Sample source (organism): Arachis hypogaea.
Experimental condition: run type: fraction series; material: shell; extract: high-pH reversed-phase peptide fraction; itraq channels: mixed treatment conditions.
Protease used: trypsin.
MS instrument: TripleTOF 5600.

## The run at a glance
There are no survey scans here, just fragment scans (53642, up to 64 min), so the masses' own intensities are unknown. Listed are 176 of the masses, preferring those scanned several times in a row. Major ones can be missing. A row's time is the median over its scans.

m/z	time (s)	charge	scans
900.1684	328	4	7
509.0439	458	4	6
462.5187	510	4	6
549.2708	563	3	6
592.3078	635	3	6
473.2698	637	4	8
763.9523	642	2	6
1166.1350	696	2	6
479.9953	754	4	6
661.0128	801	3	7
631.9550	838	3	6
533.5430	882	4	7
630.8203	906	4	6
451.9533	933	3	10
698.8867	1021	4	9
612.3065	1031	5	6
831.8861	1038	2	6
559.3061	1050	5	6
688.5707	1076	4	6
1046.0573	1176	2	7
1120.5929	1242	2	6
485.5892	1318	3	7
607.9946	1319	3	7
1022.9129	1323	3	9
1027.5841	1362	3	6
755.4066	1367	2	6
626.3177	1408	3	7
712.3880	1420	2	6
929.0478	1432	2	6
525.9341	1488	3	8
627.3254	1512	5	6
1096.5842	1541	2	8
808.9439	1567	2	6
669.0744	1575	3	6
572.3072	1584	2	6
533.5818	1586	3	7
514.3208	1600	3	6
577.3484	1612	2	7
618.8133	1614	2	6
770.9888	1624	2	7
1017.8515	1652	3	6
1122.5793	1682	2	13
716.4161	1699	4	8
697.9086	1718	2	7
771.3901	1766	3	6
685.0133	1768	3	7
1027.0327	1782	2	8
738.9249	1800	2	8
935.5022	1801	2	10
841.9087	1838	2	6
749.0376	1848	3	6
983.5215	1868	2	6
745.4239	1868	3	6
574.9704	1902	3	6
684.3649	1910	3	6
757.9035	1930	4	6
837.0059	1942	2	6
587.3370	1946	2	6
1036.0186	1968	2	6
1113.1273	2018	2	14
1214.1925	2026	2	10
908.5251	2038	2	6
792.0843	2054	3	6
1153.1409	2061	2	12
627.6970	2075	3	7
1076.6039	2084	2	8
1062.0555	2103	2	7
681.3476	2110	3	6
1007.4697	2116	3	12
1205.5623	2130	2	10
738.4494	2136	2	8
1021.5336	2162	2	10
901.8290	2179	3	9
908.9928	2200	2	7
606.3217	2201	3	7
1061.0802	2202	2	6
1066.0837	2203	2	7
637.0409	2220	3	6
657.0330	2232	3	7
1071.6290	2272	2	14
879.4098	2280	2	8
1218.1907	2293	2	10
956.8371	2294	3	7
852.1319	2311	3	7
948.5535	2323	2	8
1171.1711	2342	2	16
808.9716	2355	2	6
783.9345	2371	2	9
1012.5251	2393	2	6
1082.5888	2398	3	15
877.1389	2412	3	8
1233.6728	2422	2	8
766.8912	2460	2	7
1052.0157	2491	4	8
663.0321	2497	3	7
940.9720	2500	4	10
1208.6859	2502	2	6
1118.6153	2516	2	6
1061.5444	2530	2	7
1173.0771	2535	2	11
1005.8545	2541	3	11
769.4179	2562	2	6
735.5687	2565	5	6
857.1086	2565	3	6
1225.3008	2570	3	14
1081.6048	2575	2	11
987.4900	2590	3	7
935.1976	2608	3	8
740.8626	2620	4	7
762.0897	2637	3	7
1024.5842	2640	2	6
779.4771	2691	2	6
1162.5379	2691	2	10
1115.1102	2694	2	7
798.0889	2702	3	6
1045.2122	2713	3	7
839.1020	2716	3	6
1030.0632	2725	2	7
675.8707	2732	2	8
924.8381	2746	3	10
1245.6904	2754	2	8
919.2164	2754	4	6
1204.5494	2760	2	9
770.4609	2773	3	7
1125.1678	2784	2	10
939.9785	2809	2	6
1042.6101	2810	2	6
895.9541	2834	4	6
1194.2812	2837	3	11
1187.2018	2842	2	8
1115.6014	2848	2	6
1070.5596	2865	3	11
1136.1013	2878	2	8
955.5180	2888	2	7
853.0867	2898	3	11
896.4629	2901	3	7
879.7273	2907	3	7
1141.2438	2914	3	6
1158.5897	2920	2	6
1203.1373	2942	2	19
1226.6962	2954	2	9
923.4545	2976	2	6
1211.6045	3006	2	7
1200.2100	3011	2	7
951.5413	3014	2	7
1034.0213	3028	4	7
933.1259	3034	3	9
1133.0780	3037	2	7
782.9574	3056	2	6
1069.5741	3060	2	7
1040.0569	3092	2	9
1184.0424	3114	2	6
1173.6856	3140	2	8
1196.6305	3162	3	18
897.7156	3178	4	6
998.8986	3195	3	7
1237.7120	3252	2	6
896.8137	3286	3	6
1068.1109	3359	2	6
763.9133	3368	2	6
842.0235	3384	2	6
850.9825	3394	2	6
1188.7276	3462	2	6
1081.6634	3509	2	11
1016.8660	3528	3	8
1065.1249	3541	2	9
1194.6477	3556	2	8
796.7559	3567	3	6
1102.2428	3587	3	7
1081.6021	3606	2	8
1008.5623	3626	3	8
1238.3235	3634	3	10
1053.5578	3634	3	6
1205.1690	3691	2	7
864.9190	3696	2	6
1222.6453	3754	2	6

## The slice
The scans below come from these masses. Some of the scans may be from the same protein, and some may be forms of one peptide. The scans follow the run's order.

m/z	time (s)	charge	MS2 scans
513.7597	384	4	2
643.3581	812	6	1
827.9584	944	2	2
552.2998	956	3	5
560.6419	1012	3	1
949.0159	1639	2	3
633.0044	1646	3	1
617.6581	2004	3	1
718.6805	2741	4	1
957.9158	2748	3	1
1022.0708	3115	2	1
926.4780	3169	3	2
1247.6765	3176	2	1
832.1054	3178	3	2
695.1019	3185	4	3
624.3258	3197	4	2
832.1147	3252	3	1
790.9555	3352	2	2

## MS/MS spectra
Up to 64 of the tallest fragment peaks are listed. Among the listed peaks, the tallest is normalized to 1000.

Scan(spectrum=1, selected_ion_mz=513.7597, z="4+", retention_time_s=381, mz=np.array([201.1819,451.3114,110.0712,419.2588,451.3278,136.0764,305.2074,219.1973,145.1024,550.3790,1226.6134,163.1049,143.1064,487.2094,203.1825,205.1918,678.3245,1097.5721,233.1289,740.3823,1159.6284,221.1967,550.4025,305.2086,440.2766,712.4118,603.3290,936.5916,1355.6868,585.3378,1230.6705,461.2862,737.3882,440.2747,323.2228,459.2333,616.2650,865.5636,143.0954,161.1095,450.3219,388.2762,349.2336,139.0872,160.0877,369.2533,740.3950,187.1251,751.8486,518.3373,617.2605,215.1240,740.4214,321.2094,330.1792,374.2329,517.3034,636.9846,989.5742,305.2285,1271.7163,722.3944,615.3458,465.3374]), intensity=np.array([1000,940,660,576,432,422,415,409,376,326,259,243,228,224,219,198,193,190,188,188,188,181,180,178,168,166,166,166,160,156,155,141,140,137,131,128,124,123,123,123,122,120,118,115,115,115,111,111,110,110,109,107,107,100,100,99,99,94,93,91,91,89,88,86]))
Peptide: [+304.2054]-NPSHPPYEEM[+15.9949]VK[+304.2054], 0.99
Matched peaks: 110.0712 imm(H) | 136.0764 imm(Y) | 305.2086 intact tag | 419.2588 b1 | 451.3114 y1 | 459.2333 b6-NH3++ | 550.3790 y2 | 585.3378 b3-H2O | 603.3290 b3 | 678.3245 b9++ | 722.3944 b4-H2O | 740.3950 b4 | 751.8486 b10++ | 1097.5721 b7 | 1226.6134 b8

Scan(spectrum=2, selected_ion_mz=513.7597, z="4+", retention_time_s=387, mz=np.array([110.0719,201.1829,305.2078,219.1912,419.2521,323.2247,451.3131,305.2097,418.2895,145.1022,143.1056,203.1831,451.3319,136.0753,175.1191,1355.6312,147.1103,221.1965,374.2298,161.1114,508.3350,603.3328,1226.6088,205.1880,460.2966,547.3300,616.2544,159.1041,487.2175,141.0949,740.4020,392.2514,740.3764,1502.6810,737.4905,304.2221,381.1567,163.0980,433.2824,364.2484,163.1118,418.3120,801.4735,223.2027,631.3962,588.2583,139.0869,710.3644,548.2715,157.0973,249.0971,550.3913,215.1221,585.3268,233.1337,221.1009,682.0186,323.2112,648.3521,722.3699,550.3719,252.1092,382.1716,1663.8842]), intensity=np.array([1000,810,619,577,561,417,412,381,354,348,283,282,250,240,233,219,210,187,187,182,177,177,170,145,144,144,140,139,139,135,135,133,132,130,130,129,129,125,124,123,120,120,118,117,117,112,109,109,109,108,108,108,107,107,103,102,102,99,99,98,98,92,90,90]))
Same precursor as scan 1 and at about the same time. Recurring here: that scan's b1, b3, b4, b8, y1 and y2.
Peptide: [+304.2054]-NPSHPPYEEM[+15.9949]VK[+304.2054], 0.99
Matched peaks: 110.0719 imm(H) | 136.0753 imm(Y) | 305.2097 intact tag | 419.2521 b1 | 451.3131 y1 | 487.2175 int(PPYE) | 550.3913 y2 | 585.3268 b3-H2O | 603.3328 b3 | 616.2544 int(PPYEE) | 722.3699 b4-H2O | 740.4020 b4 | 1226.6088 b8 | 1355.6312 b9 | 1502.6810 b10

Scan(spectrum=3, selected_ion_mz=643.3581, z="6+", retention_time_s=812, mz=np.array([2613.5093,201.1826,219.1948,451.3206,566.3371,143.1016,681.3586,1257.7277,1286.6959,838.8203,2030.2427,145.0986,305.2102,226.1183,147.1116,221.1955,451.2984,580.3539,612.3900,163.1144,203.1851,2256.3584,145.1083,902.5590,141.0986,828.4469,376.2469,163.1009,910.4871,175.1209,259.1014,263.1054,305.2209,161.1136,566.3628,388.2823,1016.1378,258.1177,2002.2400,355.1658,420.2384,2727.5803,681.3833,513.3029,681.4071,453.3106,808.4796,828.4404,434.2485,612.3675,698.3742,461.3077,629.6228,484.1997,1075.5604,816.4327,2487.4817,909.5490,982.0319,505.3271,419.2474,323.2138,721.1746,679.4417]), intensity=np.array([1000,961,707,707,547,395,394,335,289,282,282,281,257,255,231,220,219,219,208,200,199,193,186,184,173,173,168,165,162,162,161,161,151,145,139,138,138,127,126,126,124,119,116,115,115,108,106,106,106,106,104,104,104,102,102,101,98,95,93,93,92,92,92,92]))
Peptide: [+304.2054]-K[+304.2054]K[+304.2054]EGENK[+304.2054]PQEEVIATEFDDK[+304.2054], 0.90
Matched peaks: 305.2102 intact tag | 451.3206 y1 | 484.1997 int(PQEE) | 566.3371 y2 | 681.3833 y3 | 828.4404 y4 | 838.8203 b11+++ | 909.5490 b13+++ | 1016.1378 b7++ | 1257.7277 b11++ | 2256.3584 b9 | 2613.5093 b12

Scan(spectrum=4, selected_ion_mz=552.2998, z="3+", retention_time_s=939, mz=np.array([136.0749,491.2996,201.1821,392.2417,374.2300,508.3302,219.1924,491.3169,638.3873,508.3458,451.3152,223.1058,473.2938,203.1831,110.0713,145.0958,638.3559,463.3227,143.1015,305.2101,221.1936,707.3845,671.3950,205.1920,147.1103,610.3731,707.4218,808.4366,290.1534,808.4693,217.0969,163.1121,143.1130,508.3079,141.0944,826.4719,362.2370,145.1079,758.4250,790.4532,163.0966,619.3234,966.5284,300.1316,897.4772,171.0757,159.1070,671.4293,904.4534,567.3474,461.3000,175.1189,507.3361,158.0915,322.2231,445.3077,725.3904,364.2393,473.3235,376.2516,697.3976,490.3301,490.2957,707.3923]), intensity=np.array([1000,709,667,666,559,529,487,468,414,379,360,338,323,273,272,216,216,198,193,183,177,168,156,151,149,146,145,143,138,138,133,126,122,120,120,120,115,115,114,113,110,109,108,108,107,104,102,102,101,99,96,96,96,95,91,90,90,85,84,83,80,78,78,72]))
Peptide: [+304.2054]-SVFSTASYGK[+304.2054], 0.99
Matched peaks: 136.0749 imm(Y) | 305.2101 intact tag | 392.2417 b1 | 451.3152 y1 | 463.3227 a2 | 473.2938 b2-H2O | 490.3301 y2-H2O | 491.3169 b2 | 508.3458 y2 | 638.3873 b3 | 671.3950 y3 | 707.3923 b4-H2O | 758.4250 y4 | 808.4366 b5-H2O | 826.4719 b5 | 966.5284 b7-H2O

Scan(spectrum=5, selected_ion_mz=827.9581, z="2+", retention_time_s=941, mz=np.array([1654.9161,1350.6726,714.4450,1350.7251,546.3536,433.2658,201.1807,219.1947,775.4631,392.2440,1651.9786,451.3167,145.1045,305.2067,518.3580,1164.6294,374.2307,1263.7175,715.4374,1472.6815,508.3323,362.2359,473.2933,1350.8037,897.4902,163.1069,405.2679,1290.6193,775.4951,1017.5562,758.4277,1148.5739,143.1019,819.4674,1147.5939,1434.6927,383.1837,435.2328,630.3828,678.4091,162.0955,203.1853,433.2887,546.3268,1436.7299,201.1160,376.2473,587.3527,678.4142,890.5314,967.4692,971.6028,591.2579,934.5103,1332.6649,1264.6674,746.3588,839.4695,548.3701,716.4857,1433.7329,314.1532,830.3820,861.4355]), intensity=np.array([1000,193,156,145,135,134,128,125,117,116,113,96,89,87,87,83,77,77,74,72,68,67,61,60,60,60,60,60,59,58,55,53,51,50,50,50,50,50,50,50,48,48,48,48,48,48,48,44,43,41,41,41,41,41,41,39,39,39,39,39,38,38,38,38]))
Same neutral mass as scan 4, at another charge and at about the same time. Shared peaks include that scan's b1, y1 and y4.
Peptide: [+304.2054]-SVFSTASYGK[+304.2054], 0.90
Matched peaks: 392.2440 b1 | 451.3167 y1 | 473.2933 b2-H2O | 508.3323 y2 | 758.4277 y4 | 819.4674 parent-NH3++ | 897.4902 b6 | 1017.5562 y7 | 1147.5939 b8 | 1164.6294 y8 | 1654.9161 parent

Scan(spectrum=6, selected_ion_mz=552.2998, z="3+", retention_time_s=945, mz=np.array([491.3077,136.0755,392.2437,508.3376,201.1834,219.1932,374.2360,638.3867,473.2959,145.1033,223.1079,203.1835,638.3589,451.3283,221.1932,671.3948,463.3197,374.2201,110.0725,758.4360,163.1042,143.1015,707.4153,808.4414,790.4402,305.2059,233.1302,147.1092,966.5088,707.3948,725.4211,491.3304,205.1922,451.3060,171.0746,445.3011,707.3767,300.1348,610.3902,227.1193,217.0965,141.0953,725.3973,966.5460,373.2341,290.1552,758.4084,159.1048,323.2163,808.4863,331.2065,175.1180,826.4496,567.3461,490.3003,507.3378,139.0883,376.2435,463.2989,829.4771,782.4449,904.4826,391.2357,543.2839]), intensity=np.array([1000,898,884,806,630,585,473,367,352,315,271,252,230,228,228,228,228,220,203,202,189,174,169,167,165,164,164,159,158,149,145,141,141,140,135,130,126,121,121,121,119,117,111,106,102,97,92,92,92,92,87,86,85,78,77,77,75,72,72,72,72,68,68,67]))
Same precursor as scan 4 and at about the same time. The peaks in common include that scan's b1, b2, b3, y2, y3 and y4.
Peptide: [+304.2054]-SVFSTASYGK[+304.2054], 0.99
Matched peaks: 136.0755 imm(Y) | 392.2437 b1 | 463.3197 a2 | 473.2959 b2-H2O | 491.3077 b2 | 508.3376 y2 | 610.3902 a3 | 638.3867 b3 | 671.3948 y3 | 707.3948 b4-H2O | 725.4211 b4 | 758.4360 y4 | 808.4414 b5-H2O | 826.4496 b5 | 829.4771 y5 | 966.5088 b7-H2O

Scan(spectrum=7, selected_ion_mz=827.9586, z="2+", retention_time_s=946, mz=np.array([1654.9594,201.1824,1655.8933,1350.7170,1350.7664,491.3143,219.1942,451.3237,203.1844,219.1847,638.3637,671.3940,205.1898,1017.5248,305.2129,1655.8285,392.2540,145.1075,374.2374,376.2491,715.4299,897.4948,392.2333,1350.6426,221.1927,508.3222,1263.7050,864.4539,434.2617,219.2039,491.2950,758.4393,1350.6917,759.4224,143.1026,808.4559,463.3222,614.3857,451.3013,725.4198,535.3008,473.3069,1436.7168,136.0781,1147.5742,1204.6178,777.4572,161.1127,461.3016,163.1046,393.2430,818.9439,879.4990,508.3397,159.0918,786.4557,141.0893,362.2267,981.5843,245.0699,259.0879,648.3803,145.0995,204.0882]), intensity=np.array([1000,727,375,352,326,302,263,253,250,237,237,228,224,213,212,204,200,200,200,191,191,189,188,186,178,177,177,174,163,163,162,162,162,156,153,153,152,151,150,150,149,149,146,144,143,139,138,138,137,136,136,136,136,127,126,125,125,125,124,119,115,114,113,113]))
Same precursor as scan 5 and at about the same time. Recurring here: scan 5's b6, b8, y1, y2 and y4.
Peptide: [+304.2054]-SVFSTASYGK[+304.2054], 0.99
Matched peaks: 136.0781 imm(Y) | 305.2129 intact tag | 451.3237 y1 | 463.3222 a2 | 473.3069 b2-H2O | 491.3143 b2 | 508.3397 y2 | 671.3940 y3 | 725.4198 b4 | 758.4393 y4 | 808.4559 b5-H2O | 879.4990 b6-H2O | 897.4948 b6 | 1147.5742 b8 | 1204.6178 b9 | 1263.7050 y9

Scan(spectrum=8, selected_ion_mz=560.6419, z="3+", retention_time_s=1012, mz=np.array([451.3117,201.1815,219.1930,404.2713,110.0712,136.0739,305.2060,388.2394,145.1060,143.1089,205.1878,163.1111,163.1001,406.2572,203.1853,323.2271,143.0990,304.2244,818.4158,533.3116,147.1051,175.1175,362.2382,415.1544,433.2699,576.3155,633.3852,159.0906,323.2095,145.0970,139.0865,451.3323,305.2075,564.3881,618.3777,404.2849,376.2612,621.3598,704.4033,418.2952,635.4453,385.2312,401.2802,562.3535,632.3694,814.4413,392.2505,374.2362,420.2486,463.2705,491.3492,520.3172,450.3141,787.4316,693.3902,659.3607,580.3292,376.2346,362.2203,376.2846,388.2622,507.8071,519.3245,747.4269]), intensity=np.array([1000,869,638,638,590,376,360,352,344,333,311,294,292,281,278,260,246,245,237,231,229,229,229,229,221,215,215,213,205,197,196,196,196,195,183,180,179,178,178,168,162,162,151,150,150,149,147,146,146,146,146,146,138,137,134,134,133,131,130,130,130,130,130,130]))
Peptide: not identified

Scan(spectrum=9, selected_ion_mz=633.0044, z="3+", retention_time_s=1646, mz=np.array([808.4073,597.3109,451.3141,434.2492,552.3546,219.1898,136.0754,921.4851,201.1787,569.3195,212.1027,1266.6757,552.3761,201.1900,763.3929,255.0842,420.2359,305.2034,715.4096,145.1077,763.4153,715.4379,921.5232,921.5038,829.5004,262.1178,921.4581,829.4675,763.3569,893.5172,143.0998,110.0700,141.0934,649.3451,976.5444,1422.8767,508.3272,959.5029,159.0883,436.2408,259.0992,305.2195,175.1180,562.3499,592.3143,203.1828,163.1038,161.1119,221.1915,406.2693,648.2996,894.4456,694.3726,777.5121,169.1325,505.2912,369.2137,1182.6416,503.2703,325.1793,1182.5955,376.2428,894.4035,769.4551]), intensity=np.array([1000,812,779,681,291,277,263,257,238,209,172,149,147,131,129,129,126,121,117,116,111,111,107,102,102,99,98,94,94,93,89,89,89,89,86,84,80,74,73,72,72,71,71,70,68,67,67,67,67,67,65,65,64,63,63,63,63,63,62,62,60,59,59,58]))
Peptide: [+304.2054]-EYPNLFNYTK[+304.2054], 0.99
Matched peaks: 136.0754 imm(Y) | 212.1027 int(PN) | 262.1178 int(FN) | 434.2492 b1 | 451.3141 y1 | 552.3761 y2 | 569.3195 a2 | 597.3109 b2 | 694.3726 b3 | 715.4379 y3 | 808.4073 b4 | 829.4675 y4 | 921.5038 b5 | 959.5029 y5-NH3 | 976.5444 y5 | 1182.5955 b7

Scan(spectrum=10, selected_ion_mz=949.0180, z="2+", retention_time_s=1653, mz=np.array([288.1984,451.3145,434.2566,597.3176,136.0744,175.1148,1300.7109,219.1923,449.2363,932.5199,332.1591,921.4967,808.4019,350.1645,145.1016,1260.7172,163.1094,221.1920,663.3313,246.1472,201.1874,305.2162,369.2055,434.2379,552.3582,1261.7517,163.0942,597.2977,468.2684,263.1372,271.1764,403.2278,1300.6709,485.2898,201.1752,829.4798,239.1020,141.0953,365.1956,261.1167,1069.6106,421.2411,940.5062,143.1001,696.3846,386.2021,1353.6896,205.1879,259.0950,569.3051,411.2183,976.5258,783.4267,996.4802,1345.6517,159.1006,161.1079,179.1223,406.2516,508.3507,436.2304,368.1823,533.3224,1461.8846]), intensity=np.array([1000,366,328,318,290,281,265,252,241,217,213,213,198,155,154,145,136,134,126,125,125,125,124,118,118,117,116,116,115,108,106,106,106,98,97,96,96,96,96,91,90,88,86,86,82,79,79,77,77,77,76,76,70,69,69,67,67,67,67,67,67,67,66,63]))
Same neutral mass as scan 9, at another charge and at about the same time. The peaks in common include scan 9's b1, b2, b4, b5, y1, y4 and y5.
Peptide: [+304.2054]-EYPNLFNYTK[+304.2054], 0.99
Matched peaks: 136.0744 imm(Y) | 406.2516 a1 | 434.2566 b1 | 451.3145 y1 | 552.3582 y2 | 597.3176 b2 | 808.4019 b4 | 829.4798 y4 | 921.4967 b5 | 940.5062 parent-NH3++ | 976.5258 y5 | 1300.7109 y8 | 1345.6517 b8

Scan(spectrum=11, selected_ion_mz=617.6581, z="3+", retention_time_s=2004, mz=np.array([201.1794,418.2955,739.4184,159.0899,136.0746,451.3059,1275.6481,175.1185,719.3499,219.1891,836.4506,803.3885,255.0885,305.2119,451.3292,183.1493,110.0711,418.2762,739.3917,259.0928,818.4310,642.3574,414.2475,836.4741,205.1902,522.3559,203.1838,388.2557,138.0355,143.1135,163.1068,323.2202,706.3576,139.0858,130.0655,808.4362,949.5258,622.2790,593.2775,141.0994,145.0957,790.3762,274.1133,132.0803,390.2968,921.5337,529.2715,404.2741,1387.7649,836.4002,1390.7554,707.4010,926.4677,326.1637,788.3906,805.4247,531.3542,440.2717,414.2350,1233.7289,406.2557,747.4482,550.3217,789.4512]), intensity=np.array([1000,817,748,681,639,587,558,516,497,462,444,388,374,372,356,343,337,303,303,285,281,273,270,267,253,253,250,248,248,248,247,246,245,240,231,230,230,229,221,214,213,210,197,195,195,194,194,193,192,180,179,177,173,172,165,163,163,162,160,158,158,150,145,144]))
Peptide: [+304.2054]-LMTGELVPIDGM[+15.9949]VR, 0.98
Matched peaks: 175.1185 y1 | 305.2119 intact tag | 390.2968 a1 | 414.2475 y4-CH4SO | 418.2955 b1 | 529.2715 y5-CH4SO | 593.2775 y5 | 642.3574 y6-CH4SO | 706.3576 y6 | 707.4010 b4 | 818.4310 b5-H2O | 836.4506 b5 | 921.5337 a6 | 949.5258 b6

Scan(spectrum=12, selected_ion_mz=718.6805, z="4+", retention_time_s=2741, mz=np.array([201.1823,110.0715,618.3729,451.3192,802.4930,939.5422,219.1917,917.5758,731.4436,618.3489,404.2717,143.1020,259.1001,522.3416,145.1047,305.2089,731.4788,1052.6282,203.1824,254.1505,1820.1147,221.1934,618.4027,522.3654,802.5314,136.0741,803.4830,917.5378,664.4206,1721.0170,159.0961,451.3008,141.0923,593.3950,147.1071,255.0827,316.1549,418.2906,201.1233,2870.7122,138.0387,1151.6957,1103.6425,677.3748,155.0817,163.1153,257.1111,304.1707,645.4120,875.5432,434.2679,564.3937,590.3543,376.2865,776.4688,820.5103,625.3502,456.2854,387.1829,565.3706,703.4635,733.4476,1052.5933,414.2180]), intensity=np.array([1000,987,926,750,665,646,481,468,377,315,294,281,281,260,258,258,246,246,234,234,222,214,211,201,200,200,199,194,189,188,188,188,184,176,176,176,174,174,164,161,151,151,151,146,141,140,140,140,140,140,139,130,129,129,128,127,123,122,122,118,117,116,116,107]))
Peptide: [+304.2054]-VVDLAHLVANK[+304.2054]WPGVAAAK[+304.2054], 0.99
Matched peaks: 110.0715 imm(H) | 254.1505 int(PGV) | 305.2089 intact tag | 376.2865 a1 | 404.2717 b1 | 451.3192 y1 | 522.3654 y2 | 590.3543 b11+++ | 593.3950 y3 | 618.3729 b3 | 664.4206 y4 | 703.4635 a4 | 731.4436 b4 | 802.4930 b5 | 803.4830 y6-NH3 | 820.5103 y6 | 917.5758 y7 | 939.5422 b6 | 1052.6282 b7 | 1103.6425 y8 | 1151.6957 b8 | 1721.0170 y11 | 1820.1147 y12

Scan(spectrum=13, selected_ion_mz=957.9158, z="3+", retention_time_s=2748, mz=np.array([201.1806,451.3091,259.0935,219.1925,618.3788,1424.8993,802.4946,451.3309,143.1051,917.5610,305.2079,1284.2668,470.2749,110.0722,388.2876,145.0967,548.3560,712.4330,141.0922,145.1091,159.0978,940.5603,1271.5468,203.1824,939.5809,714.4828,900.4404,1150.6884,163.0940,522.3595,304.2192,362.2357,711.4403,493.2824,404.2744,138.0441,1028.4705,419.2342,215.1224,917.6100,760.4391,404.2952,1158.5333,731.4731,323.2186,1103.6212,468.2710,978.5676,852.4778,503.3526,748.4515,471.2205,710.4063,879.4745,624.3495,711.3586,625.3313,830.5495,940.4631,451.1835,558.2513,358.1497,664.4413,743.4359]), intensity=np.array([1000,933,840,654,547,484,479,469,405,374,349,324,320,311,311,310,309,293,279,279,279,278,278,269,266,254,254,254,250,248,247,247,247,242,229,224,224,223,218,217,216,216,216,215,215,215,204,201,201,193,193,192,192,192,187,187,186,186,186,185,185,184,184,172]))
The same neutral mass as scan 12, in a different charge state and at about the same time. The peaks in common include that scan's b1, b3, b5, y2 and y7.
Peptide: [+304.2054]-VVDLAHLVANK[+304.2054]WPGVAAAK[+304.2054], 0.99
Matched peaks: 110.0722 imm(H) | 404.2744 b1 | 470.2749 b6++ | 503.3526 b2 | 522.3595 y2 | 618.3788 b3 | 664.4413 y4 | 731.4731 b4 | 802.4946 b5 | 917.5610 y7

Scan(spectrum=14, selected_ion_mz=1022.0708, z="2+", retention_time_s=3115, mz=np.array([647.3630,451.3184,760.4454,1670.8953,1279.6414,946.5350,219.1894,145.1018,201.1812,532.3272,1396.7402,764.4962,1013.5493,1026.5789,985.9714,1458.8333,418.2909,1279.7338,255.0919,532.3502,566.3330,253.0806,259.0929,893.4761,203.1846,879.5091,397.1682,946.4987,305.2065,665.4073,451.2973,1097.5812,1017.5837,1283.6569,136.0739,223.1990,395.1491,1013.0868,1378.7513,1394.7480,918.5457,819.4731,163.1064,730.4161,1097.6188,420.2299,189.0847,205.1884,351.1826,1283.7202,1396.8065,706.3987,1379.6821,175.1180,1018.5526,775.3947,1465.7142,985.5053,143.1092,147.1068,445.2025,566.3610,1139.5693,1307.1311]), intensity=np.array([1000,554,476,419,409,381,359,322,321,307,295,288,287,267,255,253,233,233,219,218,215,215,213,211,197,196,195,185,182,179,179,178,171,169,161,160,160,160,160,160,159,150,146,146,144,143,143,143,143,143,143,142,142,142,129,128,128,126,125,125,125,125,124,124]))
Peptide: [+304.2054]-LNDLWAFDVVDK[+304.2054], 0.99
Matched peaks: 418.2909 b1 | 451.3184 y1 | 532.3502 b2 | 647.3630 b3 | 665.4073 y3 | 760.4454 b4 | 764.4962 y4 | 879.5091 y5 | 946.5350 b5 | 1013.0868 parent-H2O++ | 1013.5493 parent-NH3++ | 1017.5837 b6 | 1026.5789 y6 | 1097.6188 y7 | 1279.6414 b8 | 1378.7513 b9

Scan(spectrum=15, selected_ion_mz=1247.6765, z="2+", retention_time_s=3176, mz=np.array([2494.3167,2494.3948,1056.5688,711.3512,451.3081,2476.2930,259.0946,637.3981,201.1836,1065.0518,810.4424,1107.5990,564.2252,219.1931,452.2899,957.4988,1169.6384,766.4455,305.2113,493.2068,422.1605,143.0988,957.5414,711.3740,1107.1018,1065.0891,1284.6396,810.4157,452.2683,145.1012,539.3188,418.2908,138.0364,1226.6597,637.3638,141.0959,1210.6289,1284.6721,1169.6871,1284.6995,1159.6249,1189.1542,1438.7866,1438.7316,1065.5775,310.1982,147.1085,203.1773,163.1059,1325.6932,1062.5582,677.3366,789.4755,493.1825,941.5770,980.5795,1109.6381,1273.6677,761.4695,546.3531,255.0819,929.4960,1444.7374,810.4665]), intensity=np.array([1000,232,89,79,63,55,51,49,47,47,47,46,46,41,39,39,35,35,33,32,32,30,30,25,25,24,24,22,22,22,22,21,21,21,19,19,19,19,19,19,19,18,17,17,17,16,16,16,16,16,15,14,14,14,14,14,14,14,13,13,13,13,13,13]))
Peptide: [+304.2054]-FSGDVFVLDTETLEWK[+304.2054], 0.99
Matched peaks: 305.2113 intact tag | 452.2899 b1 | 539.3188 b2 | 637.3981 y2 | 711.3512 b4 | 711.3740 y9-NH3++ | 766.4455 y3 | 810.4424 b5 | 957.4988 b6 | 980.5795 y5 | 1056.5688 b7 | 1169.6384 b8 | 1284.6721 b9 | 1325.6932 y8 | 1438.7866 y9

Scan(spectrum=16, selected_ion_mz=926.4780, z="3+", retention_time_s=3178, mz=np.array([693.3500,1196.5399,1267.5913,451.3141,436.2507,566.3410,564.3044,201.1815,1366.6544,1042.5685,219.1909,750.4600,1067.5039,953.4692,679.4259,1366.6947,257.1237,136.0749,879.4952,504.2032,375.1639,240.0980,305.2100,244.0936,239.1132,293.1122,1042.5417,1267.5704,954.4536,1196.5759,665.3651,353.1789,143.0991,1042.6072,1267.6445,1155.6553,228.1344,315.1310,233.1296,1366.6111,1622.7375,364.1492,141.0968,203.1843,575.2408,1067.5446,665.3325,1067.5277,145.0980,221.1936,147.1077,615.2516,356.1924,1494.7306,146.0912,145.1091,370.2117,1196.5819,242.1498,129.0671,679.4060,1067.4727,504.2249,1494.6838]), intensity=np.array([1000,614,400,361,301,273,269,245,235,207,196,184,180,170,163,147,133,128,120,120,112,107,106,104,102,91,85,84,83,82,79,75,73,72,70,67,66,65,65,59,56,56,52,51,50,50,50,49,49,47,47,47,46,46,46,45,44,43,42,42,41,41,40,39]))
Peptide: [+304.2054]-MQEPYNEAVQQLYEALDK[+304.2054], 0.99
Matched peaks: 136.0749 imm(Y) | 228.1344 int(VQ) | 242.1498 int(QL) | 244.0936 int(NE) | 257.1237 int(QQ) | 293.1122 int(YE) | 305.2100 intact tag | 356.1924 int(VQQ) | 364.1492 int(YEA) | 375.1639 int(PYN) | 436.2507 b1 | 451.3141 y1 | 504.2032 int(EPYN) | 564.3044 b2 | 566.3410 y2 | 575.2408 int(PYNEA) | 665.3651 a3 | 679.4259 y3 | 693.3500 b3 | 750.4600 y4 | 879.4952 y5 | 953.4692 b5 | 1042.5685 y6 | 1067.5039 b6 | 1155.6553 y7 | 1196.5399 b7 | 1267.5913 b8 | 1366.6544 b9 | 1494.7306 b10

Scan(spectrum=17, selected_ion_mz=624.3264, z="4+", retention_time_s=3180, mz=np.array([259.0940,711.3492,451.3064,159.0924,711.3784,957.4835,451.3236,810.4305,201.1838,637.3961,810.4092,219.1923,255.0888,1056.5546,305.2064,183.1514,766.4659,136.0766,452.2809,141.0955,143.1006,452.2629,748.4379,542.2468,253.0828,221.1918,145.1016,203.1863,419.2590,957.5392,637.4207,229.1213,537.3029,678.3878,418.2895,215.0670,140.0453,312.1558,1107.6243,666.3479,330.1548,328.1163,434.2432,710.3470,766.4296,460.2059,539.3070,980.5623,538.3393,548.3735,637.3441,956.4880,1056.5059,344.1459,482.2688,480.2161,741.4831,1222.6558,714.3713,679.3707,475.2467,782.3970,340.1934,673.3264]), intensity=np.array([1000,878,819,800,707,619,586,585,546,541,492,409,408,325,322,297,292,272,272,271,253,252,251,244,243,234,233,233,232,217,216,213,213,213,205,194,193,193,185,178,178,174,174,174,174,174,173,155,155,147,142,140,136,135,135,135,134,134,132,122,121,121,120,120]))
The same neutral mass as scan 15, in a different charge state and at about the same time. The peaks in common include that scan's b2, b4, b5, b6, b7, y2, y3 and y5.
Peptide: [+304.2054]-FSGDVFVLDTETLEWK[+304.2054], 0.99
Matched peaks: 159.0924 imm(W) | 451.3236 y1 | 452.2809 b1 | 475.2467 int(FVLD) | 482.2688 y5-NH3++ | 539.3070 b2 | 637.3961 y2 | 711.3492 b4 | 711.3784 y9-NH3++ | 748.4379 y3-H2O | 766.4296 y3 | 810.4305 b5 | 957.4835 b6 | 980.5623 y5 | 1056.5546 b7

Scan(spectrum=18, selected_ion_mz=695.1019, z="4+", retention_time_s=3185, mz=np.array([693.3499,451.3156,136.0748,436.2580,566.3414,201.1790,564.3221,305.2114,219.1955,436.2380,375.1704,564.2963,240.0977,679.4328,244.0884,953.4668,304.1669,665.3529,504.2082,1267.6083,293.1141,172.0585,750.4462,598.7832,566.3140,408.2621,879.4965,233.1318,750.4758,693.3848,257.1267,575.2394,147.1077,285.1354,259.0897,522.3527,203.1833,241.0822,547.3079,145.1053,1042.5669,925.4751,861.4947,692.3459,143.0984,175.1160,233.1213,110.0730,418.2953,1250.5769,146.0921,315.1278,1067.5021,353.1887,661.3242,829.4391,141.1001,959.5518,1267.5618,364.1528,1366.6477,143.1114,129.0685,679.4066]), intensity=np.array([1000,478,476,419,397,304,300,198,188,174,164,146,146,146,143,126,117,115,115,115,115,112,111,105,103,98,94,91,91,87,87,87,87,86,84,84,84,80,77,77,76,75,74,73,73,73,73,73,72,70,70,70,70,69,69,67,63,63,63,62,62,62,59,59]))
Same neutral mass as scan 16, in a different charge state and at about the same time. The peaks in common include that scan's b8, b9, y1, y2, y3, y4, y5 and y6.
Peptide: [+304.2054]-MQEPYNEAVQQLYEALDK[+304.2054], 0.99
Matched peaks: 136.0748 imm(Y) | 293.1141 int(YE) | 305.2114 intact tag | 315.1278 int(NEA) | 408.2621 a1 | 436.2580 b1 | 451.3156 y1 | 504.2082 int(EPYN) | 564.3221 b2 | 566.3414 y2 | 575.2394 int(PYNEA) | 665.3529 a3 | 679.4328 y3 | 693.3499 b3 | 750.4758 y4 | 861.4947 y5-H2O | 879.4965 y5 | 925.4751 a5 | 953.4668 b5 | 1042.5669 y6 | 1067.5021 b6 | 1250.5769 b8-NH3 | 1267.6083 b8 | 1366.6477 b9

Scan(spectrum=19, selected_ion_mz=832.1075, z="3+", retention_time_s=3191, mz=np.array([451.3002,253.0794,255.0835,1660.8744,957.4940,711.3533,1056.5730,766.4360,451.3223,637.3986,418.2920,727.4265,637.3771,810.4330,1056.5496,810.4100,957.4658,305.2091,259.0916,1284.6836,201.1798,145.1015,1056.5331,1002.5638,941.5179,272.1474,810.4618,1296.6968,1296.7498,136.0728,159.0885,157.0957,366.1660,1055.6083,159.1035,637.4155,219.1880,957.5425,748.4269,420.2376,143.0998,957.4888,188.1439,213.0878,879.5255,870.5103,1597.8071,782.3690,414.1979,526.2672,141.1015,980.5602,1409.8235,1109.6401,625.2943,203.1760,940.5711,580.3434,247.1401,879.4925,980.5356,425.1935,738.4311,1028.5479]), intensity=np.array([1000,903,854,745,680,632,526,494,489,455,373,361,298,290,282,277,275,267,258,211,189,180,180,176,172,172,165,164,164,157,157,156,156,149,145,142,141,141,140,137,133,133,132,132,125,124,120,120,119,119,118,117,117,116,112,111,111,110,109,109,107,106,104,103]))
Same neutral mass as scan 17, at another charge and at about the same time. The peaks in common include scan 17's b4, b5, b6, b7, y1, y2, y3 and y5.
Peptide: [+304.2054]-FSGDVFVLDTETLEWK[+304.2054], 0.99
Matched peaks: 451.3223 y1 | 637.3986 y2 | 711.3533 b4 | 748.4269 y3-H2O | 766.4360 y3 | 810.4330 b5 | 879.5255 y4 | 957.4940 b6 | 980.5602 y5 | 1056.5730 b7 | 1284.6836 b9 | 1597.8071 b12-H2O

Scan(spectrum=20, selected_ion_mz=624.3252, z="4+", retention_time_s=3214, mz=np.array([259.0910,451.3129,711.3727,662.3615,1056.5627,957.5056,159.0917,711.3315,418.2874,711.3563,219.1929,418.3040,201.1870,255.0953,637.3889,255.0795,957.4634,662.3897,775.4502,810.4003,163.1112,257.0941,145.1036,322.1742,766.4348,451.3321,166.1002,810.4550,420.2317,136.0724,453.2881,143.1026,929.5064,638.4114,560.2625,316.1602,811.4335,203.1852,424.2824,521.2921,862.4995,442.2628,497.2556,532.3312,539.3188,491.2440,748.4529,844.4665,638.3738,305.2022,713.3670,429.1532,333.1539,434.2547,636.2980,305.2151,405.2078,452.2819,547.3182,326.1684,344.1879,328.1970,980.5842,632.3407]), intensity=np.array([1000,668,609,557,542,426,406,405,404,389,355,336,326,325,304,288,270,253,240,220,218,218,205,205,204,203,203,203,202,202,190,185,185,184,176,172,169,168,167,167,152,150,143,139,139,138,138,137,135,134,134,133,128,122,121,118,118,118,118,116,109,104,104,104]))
Same precursor as scan 17. Recurring here: that scan's b2, b4, b6, b7, y1, y2, y3 and y5.
Peptide: [+304.2054]-FSGDVFVLDTETLEWK[+304.2054], 0.99
Matched peaks: 159.0917 imm(W) | 424.2824 a1 | 451.3129 y1 | 452.2819 b1 | 521.2921 b2-H2O | 539.3188 b2 | 637.3889 y2 | 711.3563 b4 | 711.3727 y9-NH3++ | 766.4348 y3 | 862.4995 y4-NH3 | 929.5064 a6 | 957.5056 b6 | 980.5842 y5 | 1056.5627 b7

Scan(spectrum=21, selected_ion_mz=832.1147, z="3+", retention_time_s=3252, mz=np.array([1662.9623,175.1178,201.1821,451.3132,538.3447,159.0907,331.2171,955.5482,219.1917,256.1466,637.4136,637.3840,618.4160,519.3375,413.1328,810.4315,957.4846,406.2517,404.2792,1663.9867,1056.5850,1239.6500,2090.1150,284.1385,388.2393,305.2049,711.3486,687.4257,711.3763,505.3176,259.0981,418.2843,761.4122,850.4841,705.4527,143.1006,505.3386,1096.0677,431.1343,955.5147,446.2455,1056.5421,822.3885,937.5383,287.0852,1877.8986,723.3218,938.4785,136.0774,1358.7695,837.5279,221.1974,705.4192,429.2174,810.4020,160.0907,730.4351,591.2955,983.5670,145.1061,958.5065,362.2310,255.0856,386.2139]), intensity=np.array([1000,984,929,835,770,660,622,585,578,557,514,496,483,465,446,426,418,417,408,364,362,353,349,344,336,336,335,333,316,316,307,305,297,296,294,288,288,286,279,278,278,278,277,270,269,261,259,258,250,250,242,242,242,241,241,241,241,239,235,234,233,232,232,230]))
The same neutral mass as scan 15, in a different charge state. Shared peaks include scan 15's b4, b5, b6, b7 and y2.
Peptide: [+304.2054]-FSGDVFVLDTETLEWK[+304.2054], 0.90
Matched peaks: 159.0907 imm(W) | 451.3132 y1 | 637.3840 y2 | 711.3486 b4 | 711.3763 y9-NH3++ | 810.4315 b5 | 957.4846 b6 | 1056.5850 b7

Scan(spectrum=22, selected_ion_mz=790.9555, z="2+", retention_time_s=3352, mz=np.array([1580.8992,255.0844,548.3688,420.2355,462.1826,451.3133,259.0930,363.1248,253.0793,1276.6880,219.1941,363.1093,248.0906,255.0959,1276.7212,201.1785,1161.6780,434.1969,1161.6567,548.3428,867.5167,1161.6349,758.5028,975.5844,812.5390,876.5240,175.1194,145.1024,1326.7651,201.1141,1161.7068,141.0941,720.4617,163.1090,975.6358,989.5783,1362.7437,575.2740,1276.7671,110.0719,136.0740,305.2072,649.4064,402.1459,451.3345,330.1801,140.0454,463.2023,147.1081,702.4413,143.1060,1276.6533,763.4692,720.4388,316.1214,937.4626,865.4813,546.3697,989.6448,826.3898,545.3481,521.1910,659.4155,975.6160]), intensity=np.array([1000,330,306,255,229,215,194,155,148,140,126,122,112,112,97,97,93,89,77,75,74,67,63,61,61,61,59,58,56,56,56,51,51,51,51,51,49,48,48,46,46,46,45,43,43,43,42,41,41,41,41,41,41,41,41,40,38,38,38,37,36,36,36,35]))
Peptide: [+304.2054]-DWYGILQILR, 0.90
Matched peaks: 136.0740 imm(Y) | 175.1194 y1 | 420.2355 b1 | 812.5390 y7 | 826.3898 b4 | 975.5844 y8 | 1161.6780 y9 | 1276.6880 b8-NH3 | 1580.8992 parent

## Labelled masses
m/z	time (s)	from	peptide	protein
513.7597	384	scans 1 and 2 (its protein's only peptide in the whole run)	[+304.2054]-NPSHPPYEEM[+15.9949]VK[+304.2054]	H15 domain-containing protein (A0A445CKB3) (rests on one peptide)
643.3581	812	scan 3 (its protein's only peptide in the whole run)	[+304.2054]-K[+304.2054]K[+304.2054]EGENK[+304.2054]PQEEVIATEFDDK[+304.2054]	Dehydrin (A0A445CFL9) (rests on one peptide)
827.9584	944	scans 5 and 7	[+304.2054]-SVFSTASYGK[+304.2054]	Nitrile-specifier protein (A0A444ZBG5)
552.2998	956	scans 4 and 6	[+304.2054]-SVFSTASYGK[+304.2054]	Nitrile-specifier protein (A0A444ZBG5)
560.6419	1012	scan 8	unlabelled	-
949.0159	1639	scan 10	[+304.2054]-EYPNLFNYTK[+304.2054]	GST C-terminal domain-containing protein (A0A444ZJ26)
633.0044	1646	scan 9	[+304.2054]-EYPNLFNYTK[+304.2054]	GST C-terminal domain-containing protein (A0A444ZJ26)
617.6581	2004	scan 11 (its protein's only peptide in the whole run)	[+304.2054]-LMTGELVPIDGM[+15.9949]VR	ABC transporter domain-containing protein (A0A445BWK1) (rests on one peptide)
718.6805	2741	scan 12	[+304.2054]-VVDLAHLVANK[+304.2054]WPGVAAAK[+304.2054]	Glyceraldehyde-3-phosphate dehydrogenase (A0A445CD15)
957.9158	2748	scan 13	[+304.2054]-VVDLAHLVANK[+304.2054]WPGVAAAK[+304.2054]	Glyceraldehyde-3-phosphate dehydrogenase (A0A445CD15)
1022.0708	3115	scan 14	[+304.2054]-LNDLWAFDVVDK[+304.2054]	Nitrile-specifier protein (A0A444ZBG5)
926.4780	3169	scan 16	[+304.2054]-MQEPYNEAVQQLYEALDK[+304.2054]	GST C-terminal domain-containing protein (A0A444ZJ26)
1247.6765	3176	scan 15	[+304.2054]-FSGDVFVLDTETLEWK[+304.2054]	Nitrile-specifier protein (A0A444ZBG5)
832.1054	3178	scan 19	[+304.2054]-FSGDVFVLDTETLEWK[+304.2054]	Nitrile-specifier protein (A0A444ZBG5)
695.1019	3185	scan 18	[+304.2054]-MQEPYNEAVQQLYEALDK[+304.2054]	GST C-terminal domain-containing protein (A0A444ZJ26)
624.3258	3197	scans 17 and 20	[+304.2054]-FSGDVFVLDTETLEWK[+304.2054]	Nitrile-specifier protein (A0A444ZBG5)
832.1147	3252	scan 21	[+304.2054]-FSGDVFVLDTETLEWK[+304.2054]	Nitrile-specifier protein (A0A444ZBG5)
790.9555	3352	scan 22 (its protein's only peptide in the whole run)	[+304.2054]-DWYGILQILR	J domain-containing protein (A0A445DS04) (rests on one peptide)

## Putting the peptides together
- Scans 4, 5, 6, 7, 14, 15, 17, 19, 20 and 21: 3 peptides of Nitrile-specifier protein (Ahy_B04g068970, A0A444ZBG5). These scans cover residues 148-159, 224-233 and 255-270 of its 325 residues.
- Scans 9, 10, 16 and 18: 2 peptides of GST C-terminal domain-containing protein (Ahy_B04g070758, A0A444ZJ26). These scans cover residues 199-216 and 263-272 of its 325 residues.